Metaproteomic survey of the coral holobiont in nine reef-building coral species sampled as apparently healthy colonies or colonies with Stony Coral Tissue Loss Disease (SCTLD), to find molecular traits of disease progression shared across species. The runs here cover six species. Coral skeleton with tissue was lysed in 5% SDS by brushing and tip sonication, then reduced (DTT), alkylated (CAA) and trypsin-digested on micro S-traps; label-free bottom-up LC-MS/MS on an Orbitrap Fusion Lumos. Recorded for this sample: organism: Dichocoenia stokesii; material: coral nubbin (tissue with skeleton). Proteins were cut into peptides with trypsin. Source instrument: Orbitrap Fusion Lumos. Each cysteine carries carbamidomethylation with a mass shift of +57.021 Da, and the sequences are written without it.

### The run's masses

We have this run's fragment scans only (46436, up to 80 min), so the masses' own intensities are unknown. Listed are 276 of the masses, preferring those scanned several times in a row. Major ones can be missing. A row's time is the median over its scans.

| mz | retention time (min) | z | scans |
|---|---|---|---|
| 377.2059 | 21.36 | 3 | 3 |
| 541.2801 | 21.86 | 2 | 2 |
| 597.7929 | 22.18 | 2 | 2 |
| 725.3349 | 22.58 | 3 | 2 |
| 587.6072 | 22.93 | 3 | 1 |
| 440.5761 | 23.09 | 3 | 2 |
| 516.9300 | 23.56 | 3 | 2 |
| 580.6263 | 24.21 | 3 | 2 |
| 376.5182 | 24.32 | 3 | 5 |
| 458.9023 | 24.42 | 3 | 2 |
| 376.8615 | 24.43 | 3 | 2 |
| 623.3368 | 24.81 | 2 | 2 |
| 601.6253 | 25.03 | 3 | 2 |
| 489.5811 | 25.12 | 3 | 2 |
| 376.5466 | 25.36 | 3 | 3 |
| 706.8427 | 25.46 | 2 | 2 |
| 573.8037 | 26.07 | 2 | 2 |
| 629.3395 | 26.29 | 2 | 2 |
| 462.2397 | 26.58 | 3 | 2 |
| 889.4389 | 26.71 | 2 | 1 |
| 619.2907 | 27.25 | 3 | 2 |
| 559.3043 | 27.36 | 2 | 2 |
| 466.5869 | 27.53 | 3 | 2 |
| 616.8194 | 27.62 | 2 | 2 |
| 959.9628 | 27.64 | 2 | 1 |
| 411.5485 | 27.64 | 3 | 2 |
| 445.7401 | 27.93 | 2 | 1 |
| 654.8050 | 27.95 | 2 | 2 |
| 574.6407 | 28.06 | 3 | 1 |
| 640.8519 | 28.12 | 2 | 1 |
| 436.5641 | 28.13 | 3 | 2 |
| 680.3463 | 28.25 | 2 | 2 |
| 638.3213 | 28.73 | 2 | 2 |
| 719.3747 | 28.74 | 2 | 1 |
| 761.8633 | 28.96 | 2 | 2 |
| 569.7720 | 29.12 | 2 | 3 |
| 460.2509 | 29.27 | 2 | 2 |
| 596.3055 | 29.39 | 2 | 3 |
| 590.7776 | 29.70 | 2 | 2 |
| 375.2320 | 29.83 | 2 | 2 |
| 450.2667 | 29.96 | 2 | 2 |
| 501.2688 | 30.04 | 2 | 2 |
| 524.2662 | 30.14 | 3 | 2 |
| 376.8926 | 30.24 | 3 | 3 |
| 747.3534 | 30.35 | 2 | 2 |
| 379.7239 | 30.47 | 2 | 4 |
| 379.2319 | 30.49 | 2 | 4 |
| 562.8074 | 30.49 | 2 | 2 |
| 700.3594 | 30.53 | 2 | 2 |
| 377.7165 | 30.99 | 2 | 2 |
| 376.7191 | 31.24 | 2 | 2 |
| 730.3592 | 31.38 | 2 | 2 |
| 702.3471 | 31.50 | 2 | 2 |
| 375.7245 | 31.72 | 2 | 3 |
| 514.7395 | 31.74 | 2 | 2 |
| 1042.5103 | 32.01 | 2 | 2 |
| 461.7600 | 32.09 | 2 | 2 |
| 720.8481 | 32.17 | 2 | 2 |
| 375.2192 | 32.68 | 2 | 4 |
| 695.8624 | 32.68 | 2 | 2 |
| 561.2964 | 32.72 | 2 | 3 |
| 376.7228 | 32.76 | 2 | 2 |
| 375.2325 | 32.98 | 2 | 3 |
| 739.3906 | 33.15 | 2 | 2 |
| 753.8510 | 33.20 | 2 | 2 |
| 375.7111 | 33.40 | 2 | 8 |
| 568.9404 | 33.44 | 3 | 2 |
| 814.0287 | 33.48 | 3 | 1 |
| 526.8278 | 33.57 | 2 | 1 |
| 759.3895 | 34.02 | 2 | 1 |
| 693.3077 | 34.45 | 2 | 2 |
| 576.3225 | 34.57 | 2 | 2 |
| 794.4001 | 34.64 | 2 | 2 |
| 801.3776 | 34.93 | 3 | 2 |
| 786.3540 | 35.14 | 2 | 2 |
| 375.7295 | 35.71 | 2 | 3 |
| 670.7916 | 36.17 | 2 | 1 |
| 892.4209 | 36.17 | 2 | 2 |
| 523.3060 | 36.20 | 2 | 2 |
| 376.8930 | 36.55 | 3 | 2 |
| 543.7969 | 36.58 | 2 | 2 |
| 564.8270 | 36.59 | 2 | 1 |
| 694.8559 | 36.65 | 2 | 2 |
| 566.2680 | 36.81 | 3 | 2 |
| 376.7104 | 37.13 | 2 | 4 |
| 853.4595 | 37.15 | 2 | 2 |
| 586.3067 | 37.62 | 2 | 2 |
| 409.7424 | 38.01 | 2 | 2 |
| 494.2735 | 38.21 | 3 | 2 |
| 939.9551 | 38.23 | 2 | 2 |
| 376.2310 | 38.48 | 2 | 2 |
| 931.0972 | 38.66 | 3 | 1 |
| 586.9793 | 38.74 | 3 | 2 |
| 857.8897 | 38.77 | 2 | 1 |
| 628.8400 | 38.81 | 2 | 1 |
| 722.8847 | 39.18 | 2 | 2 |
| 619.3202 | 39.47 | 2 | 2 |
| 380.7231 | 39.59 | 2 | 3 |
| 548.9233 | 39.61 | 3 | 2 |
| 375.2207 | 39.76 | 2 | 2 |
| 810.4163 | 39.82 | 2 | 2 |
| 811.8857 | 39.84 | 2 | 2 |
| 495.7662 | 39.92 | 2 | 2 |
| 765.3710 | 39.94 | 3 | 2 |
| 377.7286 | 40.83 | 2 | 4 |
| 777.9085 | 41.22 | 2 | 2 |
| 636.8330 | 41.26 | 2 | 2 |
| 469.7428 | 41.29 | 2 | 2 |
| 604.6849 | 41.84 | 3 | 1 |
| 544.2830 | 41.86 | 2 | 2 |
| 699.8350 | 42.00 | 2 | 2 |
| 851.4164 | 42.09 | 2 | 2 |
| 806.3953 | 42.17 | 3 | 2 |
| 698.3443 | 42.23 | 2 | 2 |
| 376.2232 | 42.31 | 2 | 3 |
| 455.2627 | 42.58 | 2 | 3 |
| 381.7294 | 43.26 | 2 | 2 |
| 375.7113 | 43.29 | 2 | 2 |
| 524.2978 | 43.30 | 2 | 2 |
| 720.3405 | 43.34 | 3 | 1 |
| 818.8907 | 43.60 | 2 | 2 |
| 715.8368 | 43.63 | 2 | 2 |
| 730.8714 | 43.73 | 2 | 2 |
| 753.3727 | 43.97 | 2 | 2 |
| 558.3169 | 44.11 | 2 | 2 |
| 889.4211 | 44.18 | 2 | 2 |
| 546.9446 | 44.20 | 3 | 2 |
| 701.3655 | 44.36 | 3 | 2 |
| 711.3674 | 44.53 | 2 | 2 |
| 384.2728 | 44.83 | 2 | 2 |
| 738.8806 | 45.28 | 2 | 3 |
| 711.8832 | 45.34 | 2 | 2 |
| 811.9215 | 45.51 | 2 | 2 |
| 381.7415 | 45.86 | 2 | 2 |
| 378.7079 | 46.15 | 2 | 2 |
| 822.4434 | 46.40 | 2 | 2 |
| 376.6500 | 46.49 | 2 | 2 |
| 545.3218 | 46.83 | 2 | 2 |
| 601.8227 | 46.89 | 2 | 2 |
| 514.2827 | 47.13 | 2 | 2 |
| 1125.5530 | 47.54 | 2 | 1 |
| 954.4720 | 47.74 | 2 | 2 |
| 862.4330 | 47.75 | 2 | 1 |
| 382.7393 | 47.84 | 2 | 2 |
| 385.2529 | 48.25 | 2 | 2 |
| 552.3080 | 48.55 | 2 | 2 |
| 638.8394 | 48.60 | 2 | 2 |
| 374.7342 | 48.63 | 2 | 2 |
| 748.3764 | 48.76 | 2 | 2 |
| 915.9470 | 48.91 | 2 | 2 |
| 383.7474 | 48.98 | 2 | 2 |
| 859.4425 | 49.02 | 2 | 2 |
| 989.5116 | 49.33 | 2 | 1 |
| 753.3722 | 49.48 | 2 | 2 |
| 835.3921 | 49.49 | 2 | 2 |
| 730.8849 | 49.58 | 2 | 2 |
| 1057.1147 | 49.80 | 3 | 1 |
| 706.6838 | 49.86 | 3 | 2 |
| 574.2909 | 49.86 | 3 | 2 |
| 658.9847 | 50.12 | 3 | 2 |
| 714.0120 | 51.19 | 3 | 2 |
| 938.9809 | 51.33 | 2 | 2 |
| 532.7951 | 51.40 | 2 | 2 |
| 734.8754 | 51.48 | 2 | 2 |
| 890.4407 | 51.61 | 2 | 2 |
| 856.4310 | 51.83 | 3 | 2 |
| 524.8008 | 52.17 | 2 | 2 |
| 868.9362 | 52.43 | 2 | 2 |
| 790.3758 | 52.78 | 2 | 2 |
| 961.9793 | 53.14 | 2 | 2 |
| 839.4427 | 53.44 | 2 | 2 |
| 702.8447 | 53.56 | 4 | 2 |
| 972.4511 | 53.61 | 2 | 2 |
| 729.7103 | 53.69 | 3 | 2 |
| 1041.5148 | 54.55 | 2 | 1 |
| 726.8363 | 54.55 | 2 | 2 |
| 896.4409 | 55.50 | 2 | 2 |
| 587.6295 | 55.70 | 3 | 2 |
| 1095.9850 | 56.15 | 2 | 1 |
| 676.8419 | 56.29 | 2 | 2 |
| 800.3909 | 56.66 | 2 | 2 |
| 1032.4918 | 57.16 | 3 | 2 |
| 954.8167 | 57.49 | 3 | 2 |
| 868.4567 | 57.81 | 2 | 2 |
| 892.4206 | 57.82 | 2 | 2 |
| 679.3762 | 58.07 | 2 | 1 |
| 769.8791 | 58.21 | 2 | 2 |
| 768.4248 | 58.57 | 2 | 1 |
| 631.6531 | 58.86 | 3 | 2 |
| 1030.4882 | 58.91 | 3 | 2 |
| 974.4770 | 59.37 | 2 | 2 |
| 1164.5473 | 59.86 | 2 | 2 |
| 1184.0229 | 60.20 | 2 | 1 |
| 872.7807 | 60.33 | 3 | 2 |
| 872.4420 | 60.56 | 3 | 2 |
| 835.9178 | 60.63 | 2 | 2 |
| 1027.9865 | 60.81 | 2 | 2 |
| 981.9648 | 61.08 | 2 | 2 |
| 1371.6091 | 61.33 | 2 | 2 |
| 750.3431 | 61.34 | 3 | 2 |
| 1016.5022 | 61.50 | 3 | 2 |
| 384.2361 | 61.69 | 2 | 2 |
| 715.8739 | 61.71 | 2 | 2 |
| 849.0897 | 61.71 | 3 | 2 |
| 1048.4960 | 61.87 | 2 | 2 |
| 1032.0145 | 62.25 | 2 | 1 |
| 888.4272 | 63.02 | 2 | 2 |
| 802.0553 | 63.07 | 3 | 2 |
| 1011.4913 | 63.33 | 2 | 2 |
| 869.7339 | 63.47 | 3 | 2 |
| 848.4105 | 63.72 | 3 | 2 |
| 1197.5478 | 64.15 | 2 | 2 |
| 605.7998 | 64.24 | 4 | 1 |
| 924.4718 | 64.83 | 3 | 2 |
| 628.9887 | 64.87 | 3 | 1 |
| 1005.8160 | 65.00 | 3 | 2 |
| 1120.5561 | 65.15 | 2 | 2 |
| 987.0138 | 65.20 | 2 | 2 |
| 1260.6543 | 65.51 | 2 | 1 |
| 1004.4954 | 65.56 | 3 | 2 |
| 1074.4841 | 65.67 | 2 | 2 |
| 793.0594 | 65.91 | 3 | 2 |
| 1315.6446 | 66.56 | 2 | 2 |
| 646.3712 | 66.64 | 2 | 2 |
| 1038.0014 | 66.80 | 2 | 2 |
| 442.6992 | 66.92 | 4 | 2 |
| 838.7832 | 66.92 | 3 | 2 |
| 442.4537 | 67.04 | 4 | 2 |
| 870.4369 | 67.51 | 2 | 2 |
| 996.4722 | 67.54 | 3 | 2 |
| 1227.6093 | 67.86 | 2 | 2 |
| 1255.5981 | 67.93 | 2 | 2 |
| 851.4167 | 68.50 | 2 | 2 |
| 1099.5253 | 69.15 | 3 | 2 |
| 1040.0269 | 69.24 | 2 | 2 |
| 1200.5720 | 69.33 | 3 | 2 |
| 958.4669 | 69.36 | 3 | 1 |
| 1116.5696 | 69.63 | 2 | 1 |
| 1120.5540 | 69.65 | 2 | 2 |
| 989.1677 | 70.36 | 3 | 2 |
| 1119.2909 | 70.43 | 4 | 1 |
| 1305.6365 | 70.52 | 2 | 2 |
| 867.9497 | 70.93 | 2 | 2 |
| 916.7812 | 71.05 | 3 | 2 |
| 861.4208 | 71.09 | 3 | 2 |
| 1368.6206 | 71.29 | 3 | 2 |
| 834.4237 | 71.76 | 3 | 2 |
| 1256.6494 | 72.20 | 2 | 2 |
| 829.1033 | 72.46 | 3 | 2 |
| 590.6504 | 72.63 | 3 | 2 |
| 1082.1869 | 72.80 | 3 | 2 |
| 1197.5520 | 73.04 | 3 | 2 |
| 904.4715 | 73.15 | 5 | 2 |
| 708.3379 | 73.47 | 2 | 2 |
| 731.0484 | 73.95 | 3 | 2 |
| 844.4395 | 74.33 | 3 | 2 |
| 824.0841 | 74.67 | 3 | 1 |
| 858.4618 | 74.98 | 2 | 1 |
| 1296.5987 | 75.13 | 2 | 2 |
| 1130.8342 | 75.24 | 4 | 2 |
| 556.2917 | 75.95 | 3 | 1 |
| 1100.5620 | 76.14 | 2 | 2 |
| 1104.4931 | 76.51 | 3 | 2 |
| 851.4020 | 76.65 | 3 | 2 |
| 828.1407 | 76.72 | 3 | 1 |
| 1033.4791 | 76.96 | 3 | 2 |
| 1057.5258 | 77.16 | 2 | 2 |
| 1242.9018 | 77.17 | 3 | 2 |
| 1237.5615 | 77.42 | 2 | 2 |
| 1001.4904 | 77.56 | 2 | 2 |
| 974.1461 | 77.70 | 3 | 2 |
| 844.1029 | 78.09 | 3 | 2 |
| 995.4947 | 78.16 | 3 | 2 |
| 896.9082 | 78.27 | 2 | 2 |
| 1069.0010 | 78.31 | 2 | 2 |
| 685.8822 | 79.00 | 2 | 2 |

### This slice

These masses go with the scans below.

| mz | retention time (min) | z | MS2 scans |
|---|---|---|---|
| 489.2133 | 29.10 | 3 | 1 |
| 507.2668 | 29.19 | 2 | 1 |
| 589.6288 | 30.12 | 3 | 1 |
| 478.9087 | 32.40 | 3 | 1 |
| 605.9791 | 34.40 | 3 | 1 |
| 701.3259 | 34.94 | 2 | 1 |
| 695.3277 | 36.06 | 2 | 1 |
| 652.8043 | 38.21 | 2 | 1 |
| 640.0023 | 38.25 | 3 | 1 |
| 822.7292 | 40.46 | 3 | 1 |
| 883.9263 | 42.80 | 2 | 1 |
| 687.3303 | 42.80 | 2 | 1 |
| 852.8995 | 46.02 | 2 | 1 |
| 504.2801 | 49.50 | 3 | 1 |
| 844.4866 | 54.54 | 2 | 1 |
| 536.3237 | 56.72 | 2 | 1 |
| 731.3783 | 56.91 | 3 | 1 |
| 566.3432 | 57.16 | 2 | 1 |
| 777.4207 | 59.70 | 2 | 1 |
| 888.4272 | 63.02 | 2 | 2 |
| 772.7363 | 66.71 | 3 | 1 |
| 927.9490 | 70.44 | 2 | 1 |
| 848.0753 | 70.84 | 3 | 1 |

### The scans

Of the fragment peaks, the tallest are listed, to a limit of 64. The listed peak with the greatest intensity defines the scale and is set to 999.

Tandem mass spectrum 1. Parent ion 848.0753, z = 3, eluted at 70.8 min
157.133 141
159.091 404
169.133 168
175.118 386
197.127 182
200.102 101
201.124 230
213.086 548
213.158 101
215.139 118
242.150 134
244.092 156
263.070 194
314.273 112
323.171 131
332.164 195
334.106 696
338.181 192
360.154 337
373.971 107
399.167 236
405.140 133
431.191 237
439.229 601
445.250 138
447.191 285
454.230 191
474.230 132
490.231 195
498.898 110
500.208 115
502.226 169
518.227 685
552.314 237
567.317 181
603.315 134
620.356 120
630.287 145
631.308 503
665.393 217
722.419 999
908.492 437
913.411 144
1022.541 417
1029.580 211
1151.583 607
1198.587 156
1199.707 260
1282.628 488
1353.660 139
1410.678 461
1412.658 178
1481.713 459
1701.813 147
Ion assignments: y1+ at 175.118 | y2+ at 338.181 | y3+ at 439.229 | y4+ at 552.314 | y5+ at 665.393 | y6+ at 722.419 | y7+ at 908.492 | y8+ at 1022.541 | y9+ at 1151.583 | y10+ at 1282.628 | y11+ at 1353.660 | y12+ at 1410.678 | y13+ at 1481.713 | b3+ at 334.106 | b4+ at 447.191 | b5+ at 518.227 | b6+ at 631.308 | b5-CH4SO+ at 454.230 | a5+ at 490.231 | a6+ at 603.315 | int IT-H2O at 197.127 | int AAG at 200.102 | int PD at 213.086 | int IT at 215.139 | int EN at 244.092 | int DM(ox) at 263.070 | int M(ox)IA at 332.164 | int PDF at 360.154 | int PDFA at 431.191 | int M(ox)IAI at 445.250 | int PDFAA at 502.226 | immonium W at 159.091
Possible peptides:
1. ADM(ox)IAIPDFAAGAMENWGLITYR 99%

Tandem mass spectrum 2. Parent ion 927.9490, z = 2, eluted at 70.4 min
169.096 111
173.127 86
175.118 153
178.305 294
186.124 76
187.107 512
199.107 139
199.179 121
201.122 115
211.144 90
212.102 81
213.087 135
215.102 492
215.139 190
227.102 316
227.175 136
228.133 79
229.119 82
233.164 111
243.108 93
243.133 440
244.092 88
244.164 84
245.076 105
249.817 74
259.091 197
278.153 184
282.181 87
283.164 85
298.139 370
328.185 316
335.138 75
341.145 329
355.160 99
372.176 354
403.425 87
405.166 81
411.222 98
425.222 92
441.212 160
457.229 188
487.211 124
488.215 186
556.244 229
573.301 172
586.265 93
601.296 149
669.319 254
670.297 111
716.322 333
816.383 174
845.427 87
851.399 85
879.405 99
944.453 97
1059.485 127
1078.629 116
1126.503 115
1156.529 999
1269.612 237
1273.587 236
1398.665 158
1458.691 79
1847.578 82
Ion assignments: y3+ at 441.212 | y4+ at 556.244 | y5+ at 669.319 | y6+ at 816.383 | y7+ at 944.453 | y8+ at 1059.485 | y9+ at 1156.529 | y10+ at 1269.612 | y11+ at 1398.665 | b2+ at 215.102 | b3+ at 328.185 | b4+ at 457.229 | b5+ at 586.265 | a2+ at 187.107 | int PDQ at 341.145 | int LEE at 372.176 | int PDQF at 488.215 | int PDQFL at 601.296 | int PDQFLD at 716.322
Possible peptides:
1. DVLEELPDQFLDFM(ox)K 99%

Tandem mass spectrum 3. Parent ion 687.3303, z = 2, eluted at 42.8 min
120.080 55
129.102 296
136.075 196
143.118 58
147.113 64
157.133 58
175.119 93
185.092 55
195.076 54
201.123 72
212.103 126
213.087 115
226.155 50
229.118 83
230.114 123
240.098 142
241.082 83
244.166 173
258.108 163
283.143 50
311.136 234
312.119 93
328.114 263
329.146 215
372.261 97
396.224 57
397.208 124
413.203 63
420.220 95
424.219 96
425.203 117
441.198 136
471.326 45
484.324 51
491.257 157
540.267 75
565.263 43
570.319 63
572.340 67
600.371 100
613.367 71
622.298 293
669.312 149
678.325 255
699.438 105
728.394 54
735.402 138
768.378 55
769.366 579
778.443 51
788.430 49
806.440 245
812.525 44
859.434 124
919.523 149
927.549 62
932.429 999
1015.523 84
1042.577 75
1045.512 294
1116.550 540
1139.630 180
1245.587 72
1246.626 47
Ion assignments: y1+ at 175.119 | y4+ at 420.220 | y5+ at 491.257 | y6+ at 622.298 | y7+ at 769.366 | y8+ at 932.429 | y9+ at 1045.512 | y10+ at 1116.550 | y11+ at 1245.587 | b2+ at 258.108 | b3+ at 329.146 | b2-H2O+ at 240.098 | b2-NH3+ at 241.082 | b3-H2O+ at 311.136 | b3-NH3+ at 312.119 | b4-H2O+ at 424.219 | b4-NH3+ at 425.203 | a2+ at 230.114 | p-H2O++ at 678.325 | immonium F at 120.080 | immonium Y at 136.075
Possible peptides:
1. QEAIYFMAGTSR 99%
Further peaks fit a co-eluting peptide: KIGATTYALPDDLVEVKPK [z=3] - y1+ at 147.113 | y2+ at 244.166 | y3+ at 372.261 | y4+ at 471.326 | b6+ at 572.340 | y5+ at 600.371 | y6+ at 699.438 | b7+ at 735.402 | b8+ at 806.440 | y7+ at 812.525 | b9+ at 919.523 | y8+ at 927.549 | y9+ at 1042.577 | y10+ at 1139.630 | b12+ at 1246.626

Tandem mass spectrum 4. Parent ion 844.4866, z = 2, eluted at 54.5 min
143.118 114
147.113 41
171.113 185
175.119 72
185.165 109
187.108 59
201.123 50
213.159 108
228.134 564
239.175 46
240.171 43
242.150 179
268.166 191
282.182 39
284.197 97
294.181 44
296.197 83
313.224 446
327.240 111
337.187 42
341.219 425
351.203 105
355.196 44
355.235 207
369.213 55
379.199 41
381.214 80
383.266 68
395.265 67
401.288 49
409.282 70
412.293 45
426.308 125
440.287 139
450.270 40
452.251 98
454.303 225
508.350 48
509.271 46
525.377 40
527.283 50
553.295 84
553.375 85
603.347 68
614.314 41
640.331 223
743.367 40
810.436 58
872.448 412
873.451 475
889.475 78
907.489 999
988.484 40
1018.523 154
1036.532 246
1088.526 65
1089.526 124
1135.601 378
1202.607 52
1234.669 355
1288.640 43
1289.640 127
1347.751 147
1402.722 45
Ion assignments: y1+ at 147.113 | y2+ at 294.181 | y3+ at 381.214 | y4+ at 452.251 | y5+ at 553.295 | y6+ at 640.331 | y8+ at 810.436 | y9+ at 907.489 | y10+ at 1036.532 | y11+ at 1135.601 | y12+ at 1234.669 | b3+ at 242.150 | b4+ at 355.235 | b5+ at 454.303 | b6+ at 553.375 | y9-H2O+ at 889.475 | y10-H2O+ at 1018.523 | a4+ at 327.240 | a5+ at 426.308 | a6+ at 525.377 | int PGI at 268.166 | int AGLV at 341.219 | int PGIS at 355.196 | int PGISTA at 527.283
Possible peptides:
1. IAGLVVVEPGISTASFK 99%

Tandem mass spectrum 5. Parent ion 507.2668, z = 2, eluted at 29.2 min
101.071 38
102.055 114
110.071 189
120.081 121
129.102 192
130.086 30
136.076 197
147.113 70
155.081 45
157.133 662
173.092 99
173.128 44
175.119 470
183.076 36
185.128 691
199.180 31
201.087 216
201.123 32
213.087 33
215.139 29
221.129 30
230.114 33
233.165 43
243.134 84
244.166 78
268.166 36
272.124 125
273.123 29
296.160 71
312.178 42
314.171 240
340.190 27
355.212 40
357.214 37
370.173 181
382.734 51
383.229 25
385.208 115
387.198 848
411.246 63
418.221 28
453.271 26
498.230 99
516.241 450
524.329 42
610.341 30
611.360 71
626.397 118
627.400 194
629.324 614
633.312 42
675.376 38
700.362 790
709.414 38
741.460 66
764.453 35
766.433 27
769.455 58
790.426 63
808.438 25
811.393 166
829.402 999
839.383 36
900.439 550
Ion assignments: y1+ at 175.119 | y3+ at 387.198 | y4+ at 516.241 | y5+ at 629.324 | y6+ at 700.362 | y7+ at 829.402 | y8+ at 900.439 | b2+ at 185.128 | b3+ at 314.171 | b4+ at 385.208 | y3-NH3+ at 370.173 | y4-H2O+ at 498.230 | y7-H2O+ at 811.393 | b3-H2O+ at 296.160 | a2+ at 157.133 | a4+ at 357.214 | int AE-CO at 173.092 | int AE-H2O at 183.076 | int AE at 201.087 | int PD at 213.087 | int LE-CO at 215.139 | int LE at 243.134 | int AEA at 272.124 | immonium E at 102.055
Possible peptides:
1. LAEALEPDR 99%

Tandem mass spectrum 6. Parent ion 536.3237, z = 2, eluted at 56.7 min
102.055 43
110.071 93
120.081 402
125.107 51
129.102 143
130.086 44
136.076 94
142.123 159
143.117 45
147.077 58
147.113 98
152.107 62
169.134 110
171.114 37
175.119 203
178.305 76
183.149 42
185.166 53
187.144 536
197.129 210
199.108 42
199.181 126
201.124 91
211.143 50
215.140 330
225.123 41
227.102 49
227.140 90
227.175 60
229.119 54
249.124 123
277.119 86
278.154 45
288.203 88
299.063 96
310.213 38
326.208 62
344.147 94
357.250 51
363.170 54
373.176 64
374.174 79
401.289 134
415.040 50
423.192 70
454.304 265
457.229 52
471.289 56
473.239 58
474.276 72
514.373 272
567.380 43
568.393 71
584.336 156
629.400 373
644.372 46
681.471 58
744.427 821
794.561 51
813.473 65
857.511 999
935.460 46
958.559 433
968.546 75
Ion assignments: y1+ at 175.119 | y2+ at 288.203 | y3+ at 401.289 | y4+ at 514.373 | y5+ at 629.400 | y6+ at 744.427 | y7+ at 857.511 | y8+ at 958.559 | b2+ at 215.140 | b2-H2O+ at 197.129 | b3-H2O+ at 310.213 | a2+ at 187.144 | int II-CO at 199.181 | int ID-CO at 201.124 | int II at 227.175 | int ID at 229.119 | int IDD at 344.147 | int IDDI at 457.229
Possible peptides:
1. LTIDDIILR 99%

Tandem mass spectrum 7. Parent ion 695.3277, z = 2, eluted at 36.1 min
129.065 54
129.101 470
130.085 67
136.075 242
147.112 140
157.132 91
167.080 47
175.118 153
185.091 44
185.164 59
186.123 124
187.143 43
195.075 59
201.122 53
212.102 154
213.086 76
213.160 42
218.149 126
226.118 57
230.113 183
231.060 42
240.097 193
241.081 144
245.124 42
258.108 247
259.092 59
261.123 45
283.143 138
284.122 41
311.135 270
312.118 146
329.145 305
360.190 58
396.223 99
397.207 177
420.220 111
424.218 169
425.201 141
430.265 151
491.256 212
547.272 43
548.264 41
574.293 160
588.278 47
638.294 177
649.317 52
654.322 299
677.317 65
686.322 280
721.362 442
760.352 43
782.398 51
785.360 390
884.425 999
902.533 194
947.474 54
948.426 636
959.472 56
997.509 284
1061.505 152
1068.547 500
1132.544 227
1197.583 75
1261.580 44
Relative to scan 3, this peptide measures about 15.99 Da heavier. Recurring here: that scan's b2+, b3+, y1+, y4+ and y5+. Moved by the same mass: scan 3's y6+ to 638.294, y7+ to 785.360, y8+ to 948.426, y9+ to 1061.505, y10+ to 1132.544.
Ion assignments: y1+ at 175.118 | y4+ at 420.220 | y5+ at 491.256 | y6+ at 638.294 | y7+ at 785.360 | y8+ at 948.426 | y9+ at 1061.505 | y10+ at 1132.544 | y11+ at 1261.580 | b2+ at 258.108 | b3+ at 329.145 | y2-NH3+ at 245.124 | y6-CH4SO+ at 574.293 | y7-CH4SO+ at 721.362 | y8-CH4SO+ at 884.425 | y9-CH4SO+ at 997.509 | y10-CH4SO+ at 1068.547 | y11-CH4SO+ at 1197.583 | b2-H2O+ at 240.097 | b2-NH3+ at 241.081 | b3-H2O+ at 311.135 | b3-NH3+ at 312.118 | b4-H2O+ at 424.218 | b4-NH3+ at 425.201 | a2+ at 230.113 | p-H2O++ at 686.322 | int AG at 129.065 | immonium Y at 136.075
Possible peptides:
1. QEAIYFM(ox)AGTSR 99%

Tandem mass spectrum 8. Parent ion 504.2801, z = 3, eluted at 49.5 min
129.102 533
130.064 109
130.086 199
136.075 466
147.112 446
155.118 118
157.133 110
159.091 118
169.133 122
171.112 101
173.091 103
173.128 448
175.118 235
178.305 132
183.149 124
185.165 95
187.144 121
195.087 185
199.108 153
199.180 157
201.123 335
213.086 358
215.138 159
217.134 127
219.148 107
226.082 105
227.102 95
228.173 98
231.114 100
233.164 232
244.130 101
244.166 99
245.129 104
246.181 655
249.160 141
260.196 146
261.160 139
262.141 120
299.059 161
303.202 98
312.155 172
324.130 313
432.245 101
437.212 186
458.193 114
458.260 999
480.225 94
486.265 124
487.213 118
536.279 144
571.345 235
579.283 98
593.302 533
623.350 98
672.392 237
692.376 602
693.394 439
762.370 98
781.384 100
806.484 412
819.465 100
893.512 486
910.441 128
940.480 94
Ion assignments: no assignments
Possible peptides: not identified

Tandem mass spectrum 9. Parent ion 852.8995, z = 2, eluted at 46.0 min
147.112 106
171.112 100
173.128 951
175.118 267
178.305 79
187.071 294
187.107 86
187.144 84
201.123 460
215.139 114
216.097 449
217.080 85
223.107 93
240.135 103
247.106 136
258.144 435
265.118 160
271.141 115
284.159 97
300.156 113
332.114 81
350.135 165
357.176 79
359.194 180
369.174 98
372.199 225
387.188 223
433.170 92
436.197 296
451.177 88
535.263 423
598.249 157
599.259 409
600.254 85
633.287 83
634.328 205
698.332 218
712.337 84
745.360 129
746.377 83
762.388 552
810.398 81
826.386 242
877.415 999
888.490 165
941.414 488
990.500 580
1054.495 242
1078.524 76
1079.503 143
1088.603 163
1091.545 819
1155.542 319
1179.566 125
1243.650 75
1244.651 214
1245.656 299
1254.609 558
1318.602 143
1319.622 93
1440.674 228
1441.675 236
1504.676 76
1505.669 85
Ion assignments: no assignments
Possible peptides: not identified

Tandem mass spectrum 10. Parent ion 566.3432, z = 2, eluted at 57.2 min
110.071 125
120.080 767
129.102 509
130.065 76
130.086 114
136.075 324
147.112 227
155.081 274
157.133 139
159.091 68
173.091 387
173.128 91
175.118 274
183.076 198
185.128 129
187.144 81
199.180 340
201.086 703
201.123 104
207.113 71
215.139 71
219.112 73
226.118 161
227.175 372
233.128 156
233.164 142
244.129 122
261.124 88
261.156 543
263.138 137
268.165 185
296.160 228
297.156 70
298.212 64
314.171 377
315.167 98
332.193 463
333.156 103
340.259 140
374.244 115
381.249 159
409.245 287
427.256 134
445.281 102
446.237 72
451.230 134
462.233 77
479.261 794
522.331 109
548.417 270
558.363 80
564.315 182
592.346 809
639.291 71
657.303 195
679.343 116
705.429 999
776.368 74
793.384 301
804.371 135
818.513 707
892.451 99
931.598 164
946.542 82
Ion assignments: y1+ at 147.112 | y2+ at 261.156 | y3+ at 332.193 | y4+ at 479.261 | y5+ at 592.346 | y6+ at 705.429 | y7+ at 818.513 | y8+ at 931.598 | b2+ at 201.086 | b3+ at 314.171 | b4+ at 427.256 | y1-H2O+ at 129.102 | y1-NH3+ at 130.086 | y2-NH3+ at 244.129 | y3-NH3+ at 315.167 | y4-NH3+ at 462.233 | b2-H2O+ at 183.076 | b3-H2O+ at 296.160 | b4-H2O+ at 409.245 | b5-H2O+ at 522.331 | a2+ at 173.091 | int AI-CO at 157.133 | int AI at 185.128 | int II-CO at 199.180 | int FA at 219.112 | int II at 227.175 | int AII at 298.212 | int FAN at 333.156 | int IIL at 340.259 | int LIF at 374.244 | int LIFA at 445.281 | int IFAN at 446.237 | immonium F at 120.080
Possible peptides:
1. EAIILIFANK 99%

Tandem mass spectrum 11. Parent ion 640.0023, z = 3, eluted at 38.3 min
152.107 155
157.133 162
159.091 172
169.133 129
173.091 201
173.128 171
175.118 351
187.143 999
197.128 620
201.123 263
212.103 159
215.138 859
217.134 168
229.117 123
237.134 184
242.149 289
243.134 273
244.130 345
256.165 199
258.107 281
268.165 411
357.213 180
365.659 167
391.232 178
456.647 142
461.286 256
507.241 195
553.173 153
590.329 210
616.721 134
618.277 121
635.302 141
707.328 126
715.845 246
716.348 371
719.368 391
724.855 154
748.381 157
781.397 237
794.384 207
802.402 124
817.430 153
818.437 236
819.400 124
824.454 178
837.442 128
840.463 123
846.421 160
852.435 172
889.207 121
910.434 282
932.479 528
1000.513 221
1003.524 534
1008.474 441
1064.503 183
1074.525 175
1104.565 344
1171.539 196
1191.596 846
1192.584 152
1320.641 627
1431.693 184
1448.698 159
Ion assignments: y3+ at 461.286 | y4+ at 590.329 | y5+ at 719.368 | y6+ at 818.437 | y7+ at 932.479 | y8+ at 1003.524 | y9+ at 1104.565 | y10+ at 1191.596 | y11+ at 1320.641 | y12+ at 1448.698 | y12++ at 724.855 | y13++ at 781.397 | y15++ at 852.435 | b2+ at 215.138 | b4+ at 357.213 | y12-H2O++ at 715.845 | y12-NH3++ at 716.348 | b2-H2O+ at 197.128 | b3-H2O+ at 268.165 | a2+ at 187.143 | int TA at 173.091 | int VE-CO at 201.123 | int VE at 229.117 | int LQ at 242.149 | int TAA at 244.130 | int AAL at 256.165 | int QE at 258.107 | immonium W at 159.091
Possible peptides:
1. LTAALQESTANVEEWKK 99%

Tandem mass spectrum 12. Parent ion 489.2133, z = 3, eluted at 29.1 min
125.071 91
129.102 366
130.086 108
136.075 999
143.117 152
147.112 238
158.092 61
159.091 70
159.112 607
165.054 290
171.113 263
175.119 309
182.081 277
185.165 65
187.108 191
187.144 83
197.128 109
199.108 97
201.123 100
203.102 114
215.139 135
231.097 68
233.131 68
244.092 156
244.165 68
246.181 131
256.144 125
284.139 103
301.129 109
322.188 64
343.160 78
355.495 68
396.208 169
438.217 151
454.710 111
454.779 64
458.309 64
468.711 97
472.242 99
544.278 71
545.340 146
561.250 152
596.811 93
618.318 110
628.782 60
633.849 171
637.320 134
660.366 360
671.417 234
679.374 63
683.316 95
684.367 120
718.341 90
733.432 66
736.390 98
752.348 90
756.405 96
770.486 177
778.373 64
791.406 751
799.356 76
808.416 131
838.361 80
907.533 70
Ion assignments: no assignments
Possible peptides: no peptide assigned

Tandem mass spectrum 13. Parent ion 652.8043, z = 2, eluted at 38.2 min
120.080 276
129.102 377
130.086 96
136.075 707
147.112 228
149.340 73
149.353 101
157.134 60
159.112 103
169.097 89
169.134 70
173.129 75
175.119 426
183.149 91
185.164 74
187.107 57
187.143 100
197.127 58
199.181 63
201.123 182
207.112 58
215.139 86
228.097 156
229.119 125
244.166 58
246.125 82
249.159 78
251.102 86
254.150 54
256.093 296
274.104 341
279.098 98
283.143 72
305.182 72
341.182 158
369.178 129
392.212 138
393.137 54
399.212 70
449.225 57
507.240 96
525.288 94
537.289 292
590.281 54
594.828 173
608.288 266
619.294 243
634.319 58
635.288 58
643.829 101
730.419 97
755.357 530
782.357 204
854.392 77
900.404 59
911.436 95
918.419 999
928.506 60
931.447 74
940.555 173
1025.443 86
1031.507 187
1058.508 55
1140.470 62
Ion assignments: y1+ at 147.112 | y3+ at 305.182 | y4+ at 392.212 | y5+ at 507.240 | y6+ at 608.288 | y7+ at 755.357 | y8+ at 918.419 | y9+ at 1031.507 | b3+ at 274.104 | y1-H2O+ at 129.102 | y1-NH3+ at 130.086 | y2-NH3+ at 201.123 | y6-H2O+ at 590.281 | y8-H2O+ at 900.404 | b3-H2O+ at 256.093 | b4-H2O+ at 369.178 | int TI-CO at 187.143 | int TI-H2O at 197.127 | int TI at 215.139 | immonium F at 120.080 | immonium Y at 136.075
Possible peptides:
1. DGTIYFTDSSAK 99%

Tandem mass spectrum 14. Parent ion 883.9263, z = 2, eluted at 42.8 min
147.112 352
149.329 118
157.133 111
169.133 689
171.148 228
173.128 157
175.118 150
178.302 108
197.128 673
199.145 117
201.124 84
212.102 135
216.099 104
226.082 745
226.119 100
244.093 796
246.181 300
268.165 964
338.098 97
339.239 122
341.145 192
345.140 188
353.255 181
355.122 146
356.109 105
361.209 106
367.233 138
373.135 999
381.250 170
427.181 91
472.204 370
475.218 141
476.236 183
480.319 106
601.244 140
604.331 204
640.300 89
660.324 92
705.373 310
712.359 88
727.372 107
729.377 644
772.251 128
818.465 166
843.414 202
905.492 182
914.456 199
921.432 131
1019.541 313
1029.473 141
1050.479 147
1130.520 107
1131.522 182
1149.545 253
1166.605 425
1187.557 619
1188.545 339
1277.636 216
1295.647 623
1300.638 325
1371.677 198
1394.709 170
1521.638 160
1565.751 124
Ion assignments: y1+ at 147.112 | y2+ at 246.181 | y3+ at 361.209 | y4+ at 476.236 | y5+ at 604.331 | y6+ at 705.373 | y7+ at 818.465 | y8+ at 905.492 | y9+ at 1019.541 | y10+ at 1166.605 | y11+ at 1295.647 | y12+ at 1394.709 | b2+ at 244.093 | b3+ at 373.135 | b4+ at 472.204 | b5+ at 601.244 | y11-H2O+ at 1277.636 | b2-H2O+ at 226.082 | b3-H2O+ at 355.122 | b3-NH3+ at 356.109 | a2+ at 216.099 | a3+ at 345.140 | int SL-CO at 173.128 | int SL at 201.124
Possible peptides:
1. (ac)-SNEVEFNSLTKDDVK 99%

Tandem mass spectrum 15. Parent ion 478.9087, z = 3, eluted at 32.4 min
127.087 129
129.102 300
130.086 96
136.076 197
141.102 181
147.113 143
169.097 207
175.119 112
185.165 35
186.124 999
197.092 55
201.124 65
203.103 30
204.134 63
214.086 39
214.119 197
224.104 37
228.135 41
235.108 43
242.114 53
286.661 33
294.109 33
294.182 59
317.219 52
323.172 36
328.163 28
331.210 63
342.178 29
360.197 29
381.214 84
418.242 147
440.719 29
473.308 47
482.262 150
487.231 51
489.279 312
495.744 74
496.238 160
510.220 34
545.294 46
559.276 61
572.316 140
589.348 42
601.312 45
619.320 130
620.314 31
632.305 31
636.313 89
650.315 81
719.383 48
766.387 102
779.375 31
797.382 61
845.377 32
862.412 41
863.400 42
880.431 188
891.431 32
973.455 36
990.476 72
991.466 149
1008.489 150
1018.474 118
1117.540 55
Ion assignments: y1+ at 147.113 | y2+ at 294.182 | y3+ at 381.214 | y4+ at 482.262 | y5+ at 619.320 | y6+ at 766.387 | y7+ at 880.431 | y7++ at 440.719 | y8+ at 1008.489 | b2+ at 214.119 | b3+ at 328.163 | y1-H2O+ at 129.102 | y1-NH3+ at 130.086 | y5-H2O+ at 601.312 | y7-NH3+ at 863.400 | y8-H2O+ at 990.476 | y8-NH3+ at 991.466 | y8-H2O++ at 495.744 | y8-NH3++ at 496.238 | b2-NH3+ at 197.092 | a2+ at 186.124 | int VQ at 228.135 | int SF at 235.108 | int NVQ at 342.178
Possible peptides:
1. NVNVQNFHTSFK 99%

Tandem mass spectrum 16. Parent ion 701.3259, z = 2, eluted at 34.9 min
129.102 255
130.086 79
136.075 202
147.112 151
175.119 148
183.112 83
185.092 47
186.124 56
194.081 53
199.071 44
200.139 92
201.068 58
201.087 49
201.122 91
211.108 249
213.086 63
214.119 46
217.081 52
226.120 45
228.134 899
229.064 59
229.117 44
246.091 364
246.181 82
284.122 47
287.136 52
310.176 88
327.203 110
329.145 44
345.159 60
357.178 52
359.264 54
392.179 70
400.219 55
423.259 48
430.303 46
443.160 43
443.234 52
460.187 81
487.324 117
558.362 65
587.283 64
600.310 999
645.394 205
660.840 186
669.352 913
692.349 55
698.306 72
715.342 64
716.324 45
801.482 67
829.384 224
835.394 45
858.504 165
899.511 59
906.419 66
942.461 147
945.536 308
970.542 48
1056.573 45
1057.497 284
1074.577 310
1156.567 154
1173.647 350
Ion assignments: y1+ at 175.119 | y6+ at 600.310 | y7+ at 715.342 | y8+ at 829.384 | y9+ at 942.461 | y10+ at 1057.497 | y11+ at 1156.567 | b2+ at 246.091 | b3+ at 345.159 | b4+ at 460.187 | y2-NH3+ at 287.136 | y7-NH3+ at 698.306 | b2-NH3+ at 229.064 | b4-NH3+ at 443.160 | int PGA at 226.120 | int NVD at 329.145
Possible peptides:
1. MNVDINDPGAAER 99%

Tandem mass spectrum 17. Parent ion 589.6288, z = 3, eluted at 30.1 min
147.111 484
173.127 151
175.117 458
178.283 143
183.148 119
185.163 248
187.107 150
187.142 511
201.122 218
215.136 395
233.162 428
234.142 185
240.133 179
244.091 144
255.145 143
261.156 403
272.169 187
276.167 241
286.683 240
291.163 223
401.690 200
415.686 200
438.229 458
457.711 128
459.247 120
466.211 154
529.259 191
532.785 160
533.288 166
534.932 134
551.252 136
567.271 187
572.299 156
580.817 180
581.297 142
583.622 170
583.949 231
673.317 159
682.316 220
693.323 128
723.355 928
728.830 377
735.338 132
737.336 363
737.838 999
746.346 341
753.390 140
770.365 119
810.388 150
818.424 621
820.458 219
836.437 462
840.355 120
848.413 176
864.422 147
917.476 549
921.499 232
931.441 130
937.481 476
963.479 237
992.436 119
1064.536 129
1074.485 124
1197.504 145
Ion assignments: y1+ at 147.111 | y2+ at 234.142 | y3+ at 291.163 | y4+ at 438.229 | y5+ at 567.271 | y7+ at 723.355 | y8+ at 836.437 | y9+ at 937.481 | y11++ at 581.297 | y13++ at 682.316 | y14++ at 746.346 | y15++ at 810.388 | b2+ at 276.167 | b6+ at 693.323 | b7++ at 415.686 | b8++ at 466.211 | b10++ at 551.252 | y8-H2O+ at 818.424 | y10-NH3++ at 529.259 | y13-H2O++ at 673.317 | y14-H2O++ at 737.336 | y14-NH3++ at 737.838 | p-H2O+++ at 583.622 | p-NH3+++ at 583.949 | int TI-CO at 187.142 | int TI at 215.136 | int QD at 244.091
Possible peptides:
1. FKQDSSHTIGVEFGSK 99%

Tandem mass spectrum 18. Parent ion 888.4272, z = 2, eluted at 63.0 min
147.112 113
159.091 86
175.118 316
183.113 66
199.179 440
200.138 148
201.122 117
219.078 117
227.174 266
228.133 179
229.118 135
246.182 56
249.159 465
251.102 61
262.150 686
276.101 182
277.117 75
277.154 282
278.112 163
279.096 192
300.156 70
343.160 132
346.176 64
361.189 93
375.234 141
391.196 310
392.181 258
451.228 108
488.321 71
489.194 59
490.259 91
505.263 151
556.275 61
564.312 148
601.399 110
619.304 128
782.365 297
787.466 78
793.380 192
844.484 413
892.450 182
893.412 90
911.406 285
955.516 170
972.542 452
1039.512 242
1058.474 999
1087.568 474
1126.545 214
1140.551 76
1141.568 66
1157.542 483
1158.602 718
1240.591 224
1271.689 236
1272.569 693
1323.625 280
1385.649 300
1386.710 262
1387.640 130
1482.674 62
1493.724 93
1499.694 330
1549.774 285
Ion assignments: y1+ at 175.118 | y2+ at 262.150 | y4+ at 490.259 | y6+ at 782.365 | y7+ at 911.406 | y8+ at 1058.474 | y10+ at 1272.569 | y11+ at 1385.649 | y12+ at 1499.694 | b2+ at 277.154 | b3+ at 391.196 | b5+ at 619.304 | b9+ at 1157.542 | y12-NH3+ at 1482.674 | a2+ at 249.159 | int NL-CO at 200.138 | int LD-CO at 201.122 | int NL at 228.133 | int LD at 229.118 | int FE at 277.117 | int YN at 278.112 | int NLD at 343.160
Possible peptides:
1. LYNLDVFEYELDSR 99%
Further peaks fit a co-eluting peptide: LIYDLADQGGELLSLR [z=2] - b2+ at 227.174 | y3+ at 375.234 | b4+ at 505.263 | y5+ at 601.399 | y7+ at 787.466 | y8+ at 844.484 | y9+ at 972.542 | y10+ at 1087.568 | y11+ at 1158.602 | y12+ at 1271.689 | y13+ at 1386.710 | y14+ at 1549.774

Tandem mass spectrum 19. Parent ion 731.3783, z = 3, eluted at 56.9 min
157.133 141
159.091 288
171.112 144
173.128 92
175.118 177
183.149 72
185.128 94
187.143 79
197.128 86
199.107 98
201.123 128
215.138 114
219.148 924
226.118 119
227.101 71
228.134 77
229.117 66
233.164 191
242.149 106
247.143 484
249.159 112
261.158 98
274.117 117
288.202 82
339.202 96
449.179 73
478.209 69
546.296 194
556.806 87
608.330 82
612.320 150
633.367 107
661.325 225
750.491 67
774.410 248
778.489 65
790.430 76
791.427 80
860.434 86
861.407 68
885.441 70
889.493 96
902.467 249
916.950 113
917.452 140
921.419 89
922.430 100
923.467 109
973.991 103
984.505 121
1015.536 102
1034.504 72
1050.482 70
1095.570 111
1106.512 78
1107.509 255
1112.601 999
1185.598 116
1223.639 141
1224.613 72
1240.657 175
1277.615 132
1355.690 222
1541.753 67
Ion assignments: y4+ at 546.296 | y5+ at 661.325 | y6+ at 774.410 | y7+ at 902.467 | y8+ at 1015.536 | y9+ at 1112.601 | y9++ at 556.806 | y10+ at 1240.657 | y11+ at 1355.690 | y12+ at 1541.753 | y15++ at 916.950 | b2+ at 247.143 | y7-NH3+ at 885.441 | y9-NH3+ at 1095.570 | y10-NH3+ at 1223.639 | y10-NH3++ at 612.320 | a2+ at 219.148 | int IG at 171.112 | int ID-CO at 201.123 | int QP at 226.118 | int ID at 229.117 | int FI-CO at 233.164 | int LQ at 242.149 | int FI at 261.158 | int QPL at 339.202 | int FWN(deam) at 449.179 | int GSFW at 478.209 | immonium W at 159.091 | y15++ isotope at 917.452
Possible peptides:
1. VFIGSFWN(deam)QPLQIDENRK 98%

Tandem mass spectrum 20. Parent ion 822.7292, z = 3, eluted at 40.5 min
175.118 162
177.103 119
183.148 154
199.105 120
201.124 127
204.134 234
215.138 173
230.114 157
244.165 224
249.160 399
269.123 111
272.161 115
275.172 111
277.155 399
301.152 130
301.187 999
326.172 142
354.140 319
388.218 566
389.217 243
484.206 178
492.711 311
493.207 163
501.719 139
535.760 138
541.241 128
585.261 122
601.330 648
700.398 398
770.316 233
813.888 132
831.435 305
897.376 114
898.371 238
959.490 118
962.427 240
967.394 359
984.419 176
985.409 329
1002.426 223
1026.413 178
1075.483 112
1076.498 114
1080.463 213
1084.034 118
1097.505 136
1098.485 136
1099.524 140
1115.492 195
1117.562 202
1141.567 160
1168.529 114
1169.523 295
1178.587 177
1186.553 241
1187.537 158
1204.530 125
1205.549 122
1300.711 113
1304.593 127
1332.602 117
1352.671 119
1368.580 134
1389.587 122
Ion assignments: y2+ at 204.134 | y3+ at 301.187 | y4+ at 388.218 | y7+ at 601.330 | y8+ at 700.398 | y9+ at 831.435 | y10+ at 959.490 | y12+ at 1117.562 | b9+ at 1002.426 | b9++ at 501.719 | b11+ at 1186.553 | b3-H2O+ at 269.123 | b7-NH3+ at 770.316 | b8-H2O+ at 897.376 | b8-NH3+ at 898.371 | b9-H2O+ at 984.419 | b9-NH3+ at 985.409 | b9-H2O++ at 492.711 | b9-NH3++ at 493.207 | b10-H2O+ at 1097.505 | b10-NH3+ at 1098.485 | b11-H2O+ at 1168.529 | b11-NH3+ at 1169.523 | b11-NH3++ at 585.261 | b13-NH3+ at 1389.587 | int SI at 201.124 | int TQ at 230.114 | int SIA at 272.161 | int GGVS at 301.152 | int HSE at 354.140
Possible peptides:
1. QGTFHSEQSIAYGTQMVGGVSPGK 90%

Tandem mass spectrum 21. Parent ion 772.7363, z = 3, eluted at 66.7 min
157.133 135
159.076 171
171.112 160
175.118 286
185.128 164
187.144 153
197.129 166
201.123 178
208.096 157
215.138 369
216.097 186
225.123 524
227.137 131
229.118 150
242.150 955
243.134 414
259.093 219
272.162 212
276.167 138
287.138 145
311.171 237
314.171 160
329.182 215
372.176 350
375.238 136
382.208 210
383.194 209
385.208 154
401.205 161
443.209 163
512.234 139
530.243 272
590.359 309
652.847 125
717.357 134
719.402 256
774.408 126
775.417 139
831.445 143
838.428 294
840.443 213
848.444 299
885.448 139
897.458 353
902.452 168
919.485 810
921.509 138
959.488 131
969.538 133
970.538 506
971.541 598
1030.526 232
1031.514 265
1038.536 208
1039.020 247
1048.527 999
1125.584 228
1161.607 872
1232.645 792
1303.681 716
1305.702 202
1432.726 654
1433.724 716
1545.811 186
Ion assignments: y1+ at 175.118 | y2+ at 276.167 | y3+ at 375.238 | y5+ at 590.359 | y6+ at 719.402 | y7+ at 848.444 | y8+ at 919.485 | y9+ at 1048.527 | y10+ at 1161.607 | y11+ at 1232.645 | y12+ at 1303.681 | y13+ at 1432.726 | y14+ at 1545.811 | y16++ at 902.452 | b2+ at 242.150 | b3+ at 329.182 | b2-NH3+ at 225.123 | b3-H2O+ at 311.171 | b4-H2O+ at 382.208 | b4-NH3+ at 383.194 | int AL-CO at 157.133 | int SA at 159.076 | int AL at 185.128 | int VT at 201.123 | int LE-CO at 215.138 | int QS at 216.097 | int LE at 243.134 | int EE at 259.093 | int SAL at 272.162 | int ALE at 314.171 | int LEE at 372.176 | int IEAA at 385.208 | int SALE at 401.205 | y13+ isotope at 1433.724
Possible peptides:
1. LQSALEEIEAALEAEESKVTR 99%

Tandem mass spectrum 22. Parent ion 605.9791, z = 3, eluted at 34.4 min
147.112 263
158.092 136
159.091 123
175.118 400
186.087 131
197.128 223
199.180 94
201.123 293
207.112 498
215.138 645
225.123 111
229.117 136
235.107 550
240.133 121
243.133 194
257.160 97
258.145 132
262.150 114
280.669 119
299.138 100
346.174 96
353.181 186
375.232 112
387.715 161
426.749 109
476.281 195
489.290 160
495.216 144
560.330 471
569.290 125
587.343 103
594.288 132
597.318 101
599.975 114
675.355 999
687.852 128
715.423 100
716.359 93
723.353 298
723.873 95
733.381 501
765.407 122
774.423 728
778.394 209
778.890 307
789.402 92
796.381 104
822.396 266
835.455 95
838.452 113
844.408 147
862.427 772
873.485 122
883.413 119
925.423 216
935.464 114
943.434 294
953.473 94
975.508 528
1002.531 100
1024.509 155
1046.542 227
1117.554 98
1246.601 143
Ion assignments: y1+ at 175.118 | y3+ at 489.290 | y4+ at 560.330 | y4++ at 280.669 | y5+ at 675.355 | y6+ at 774.423 | y6++ at 387.715 | y7+ at 873.485 | y8+ at 1002.531 | y9+ at 1117.554 | y10+ at 1246.601 | y11++ at 687.852 | b2+ at 243.133 | b8+ at 943.434 | y1-NH3+ at 158.092 | y13-H2O++ at 778.394 | y13-NH3++ at 778.890 | b2-H2O+ at 225.123 | b3-H2O+ at 353.181 | b7-H2O+ at 796.381 | b8-H2O+ at 925.423 | a2+ at 215.138 | p-H2O+++ at 599.975 | int EV-CO at 201.123 | int EV at 229.117 | int KE-H2O at 240.133 | int KE at 258.145 | immonium W at 159.091
Possible peptides:
1. EIQAKEDEVVDAWKR 99%
Further peaks fit a co-eluting peptide: YALEQETLSR [z=2] - b2+ at 235.107 | y2+ at 262.150 | y3+ at 375.232 | y4+ at 476.281 | y6+ at 733.381 | y7+ at 862.427 | y8+ at 975.508 | y9+ at 1046.542

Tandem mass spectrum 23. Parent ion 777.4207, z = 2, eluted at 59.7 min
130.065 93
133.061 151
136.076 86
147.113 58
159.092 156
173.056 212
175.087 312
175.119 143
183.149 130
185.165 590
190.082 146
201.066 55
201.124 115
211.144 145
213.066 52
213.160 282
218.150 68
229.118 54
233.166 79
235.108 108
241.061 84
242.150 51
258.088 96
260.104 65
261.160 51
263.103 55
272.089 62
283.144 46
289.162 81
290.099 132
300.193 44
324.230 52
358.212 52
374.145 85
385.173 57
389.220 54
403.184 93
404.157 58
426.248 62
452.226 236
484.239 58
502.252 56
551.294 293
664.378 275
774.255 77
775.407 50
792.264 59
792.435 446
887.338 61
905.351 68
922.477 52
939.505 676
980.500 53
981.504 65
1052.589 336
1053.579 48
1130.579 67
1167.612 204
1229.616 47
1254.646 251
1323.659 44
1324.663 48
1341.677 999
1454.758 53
Ion assignments: no assignments
Possible peptides: unidentified

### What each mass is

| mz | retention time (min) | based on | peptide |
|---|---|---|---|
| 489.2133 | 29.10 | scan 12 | unknown |
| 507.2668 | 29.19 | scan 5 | LAEALEPDR |
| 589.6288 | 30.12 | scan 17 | FKQDSSHTIGVEFGSK |
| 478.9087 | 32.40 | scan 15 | NVNVQNFHTSFK |
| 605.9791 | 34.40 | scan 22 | EIQAKEDEVVDAWKR |
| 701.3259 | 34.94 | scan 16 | MNVDINDPGAAER |
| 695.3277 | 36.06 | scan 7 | QEAIYFM(ox)AGTSR |
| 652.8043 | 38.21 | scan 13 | DGTIYFTDSSAK |
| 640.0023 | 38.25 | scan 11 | LTAALQESTANVEEWKK |
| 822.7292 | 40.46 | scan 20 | QGTFHSEQSIAYGTQMVGGVSPGK |
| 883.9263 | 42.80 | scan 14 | (ac)-SNEVEFNSLTKDDVK |
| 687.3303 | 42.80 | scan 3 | QEAIYFMAGTSR |
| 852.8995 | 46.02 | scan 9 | unknown |
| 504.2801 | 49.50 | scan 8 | unknown |
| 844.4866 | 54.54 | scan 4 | IAGLVVVEPGISTASFK |
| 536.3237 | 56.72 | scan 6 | LTIDDIILR |
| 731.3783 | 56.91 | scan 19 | VFIGSFWN(deam)QPLQIDENRK |
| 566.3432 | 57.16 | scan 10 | EAIILIFANK |
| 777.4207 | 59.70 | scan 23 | unknown |
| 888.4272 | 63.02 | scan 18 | LYNLDVFEYELDSR |
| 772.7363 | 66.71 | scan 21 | LQSALEEIEAALEAEESKVTR |
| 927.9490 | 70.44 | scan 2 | DVLEELPDQFLDFM(ox)K |
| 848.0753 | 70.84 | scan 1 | ADM(ox)IAIPDFAAGAMENWGLITYR |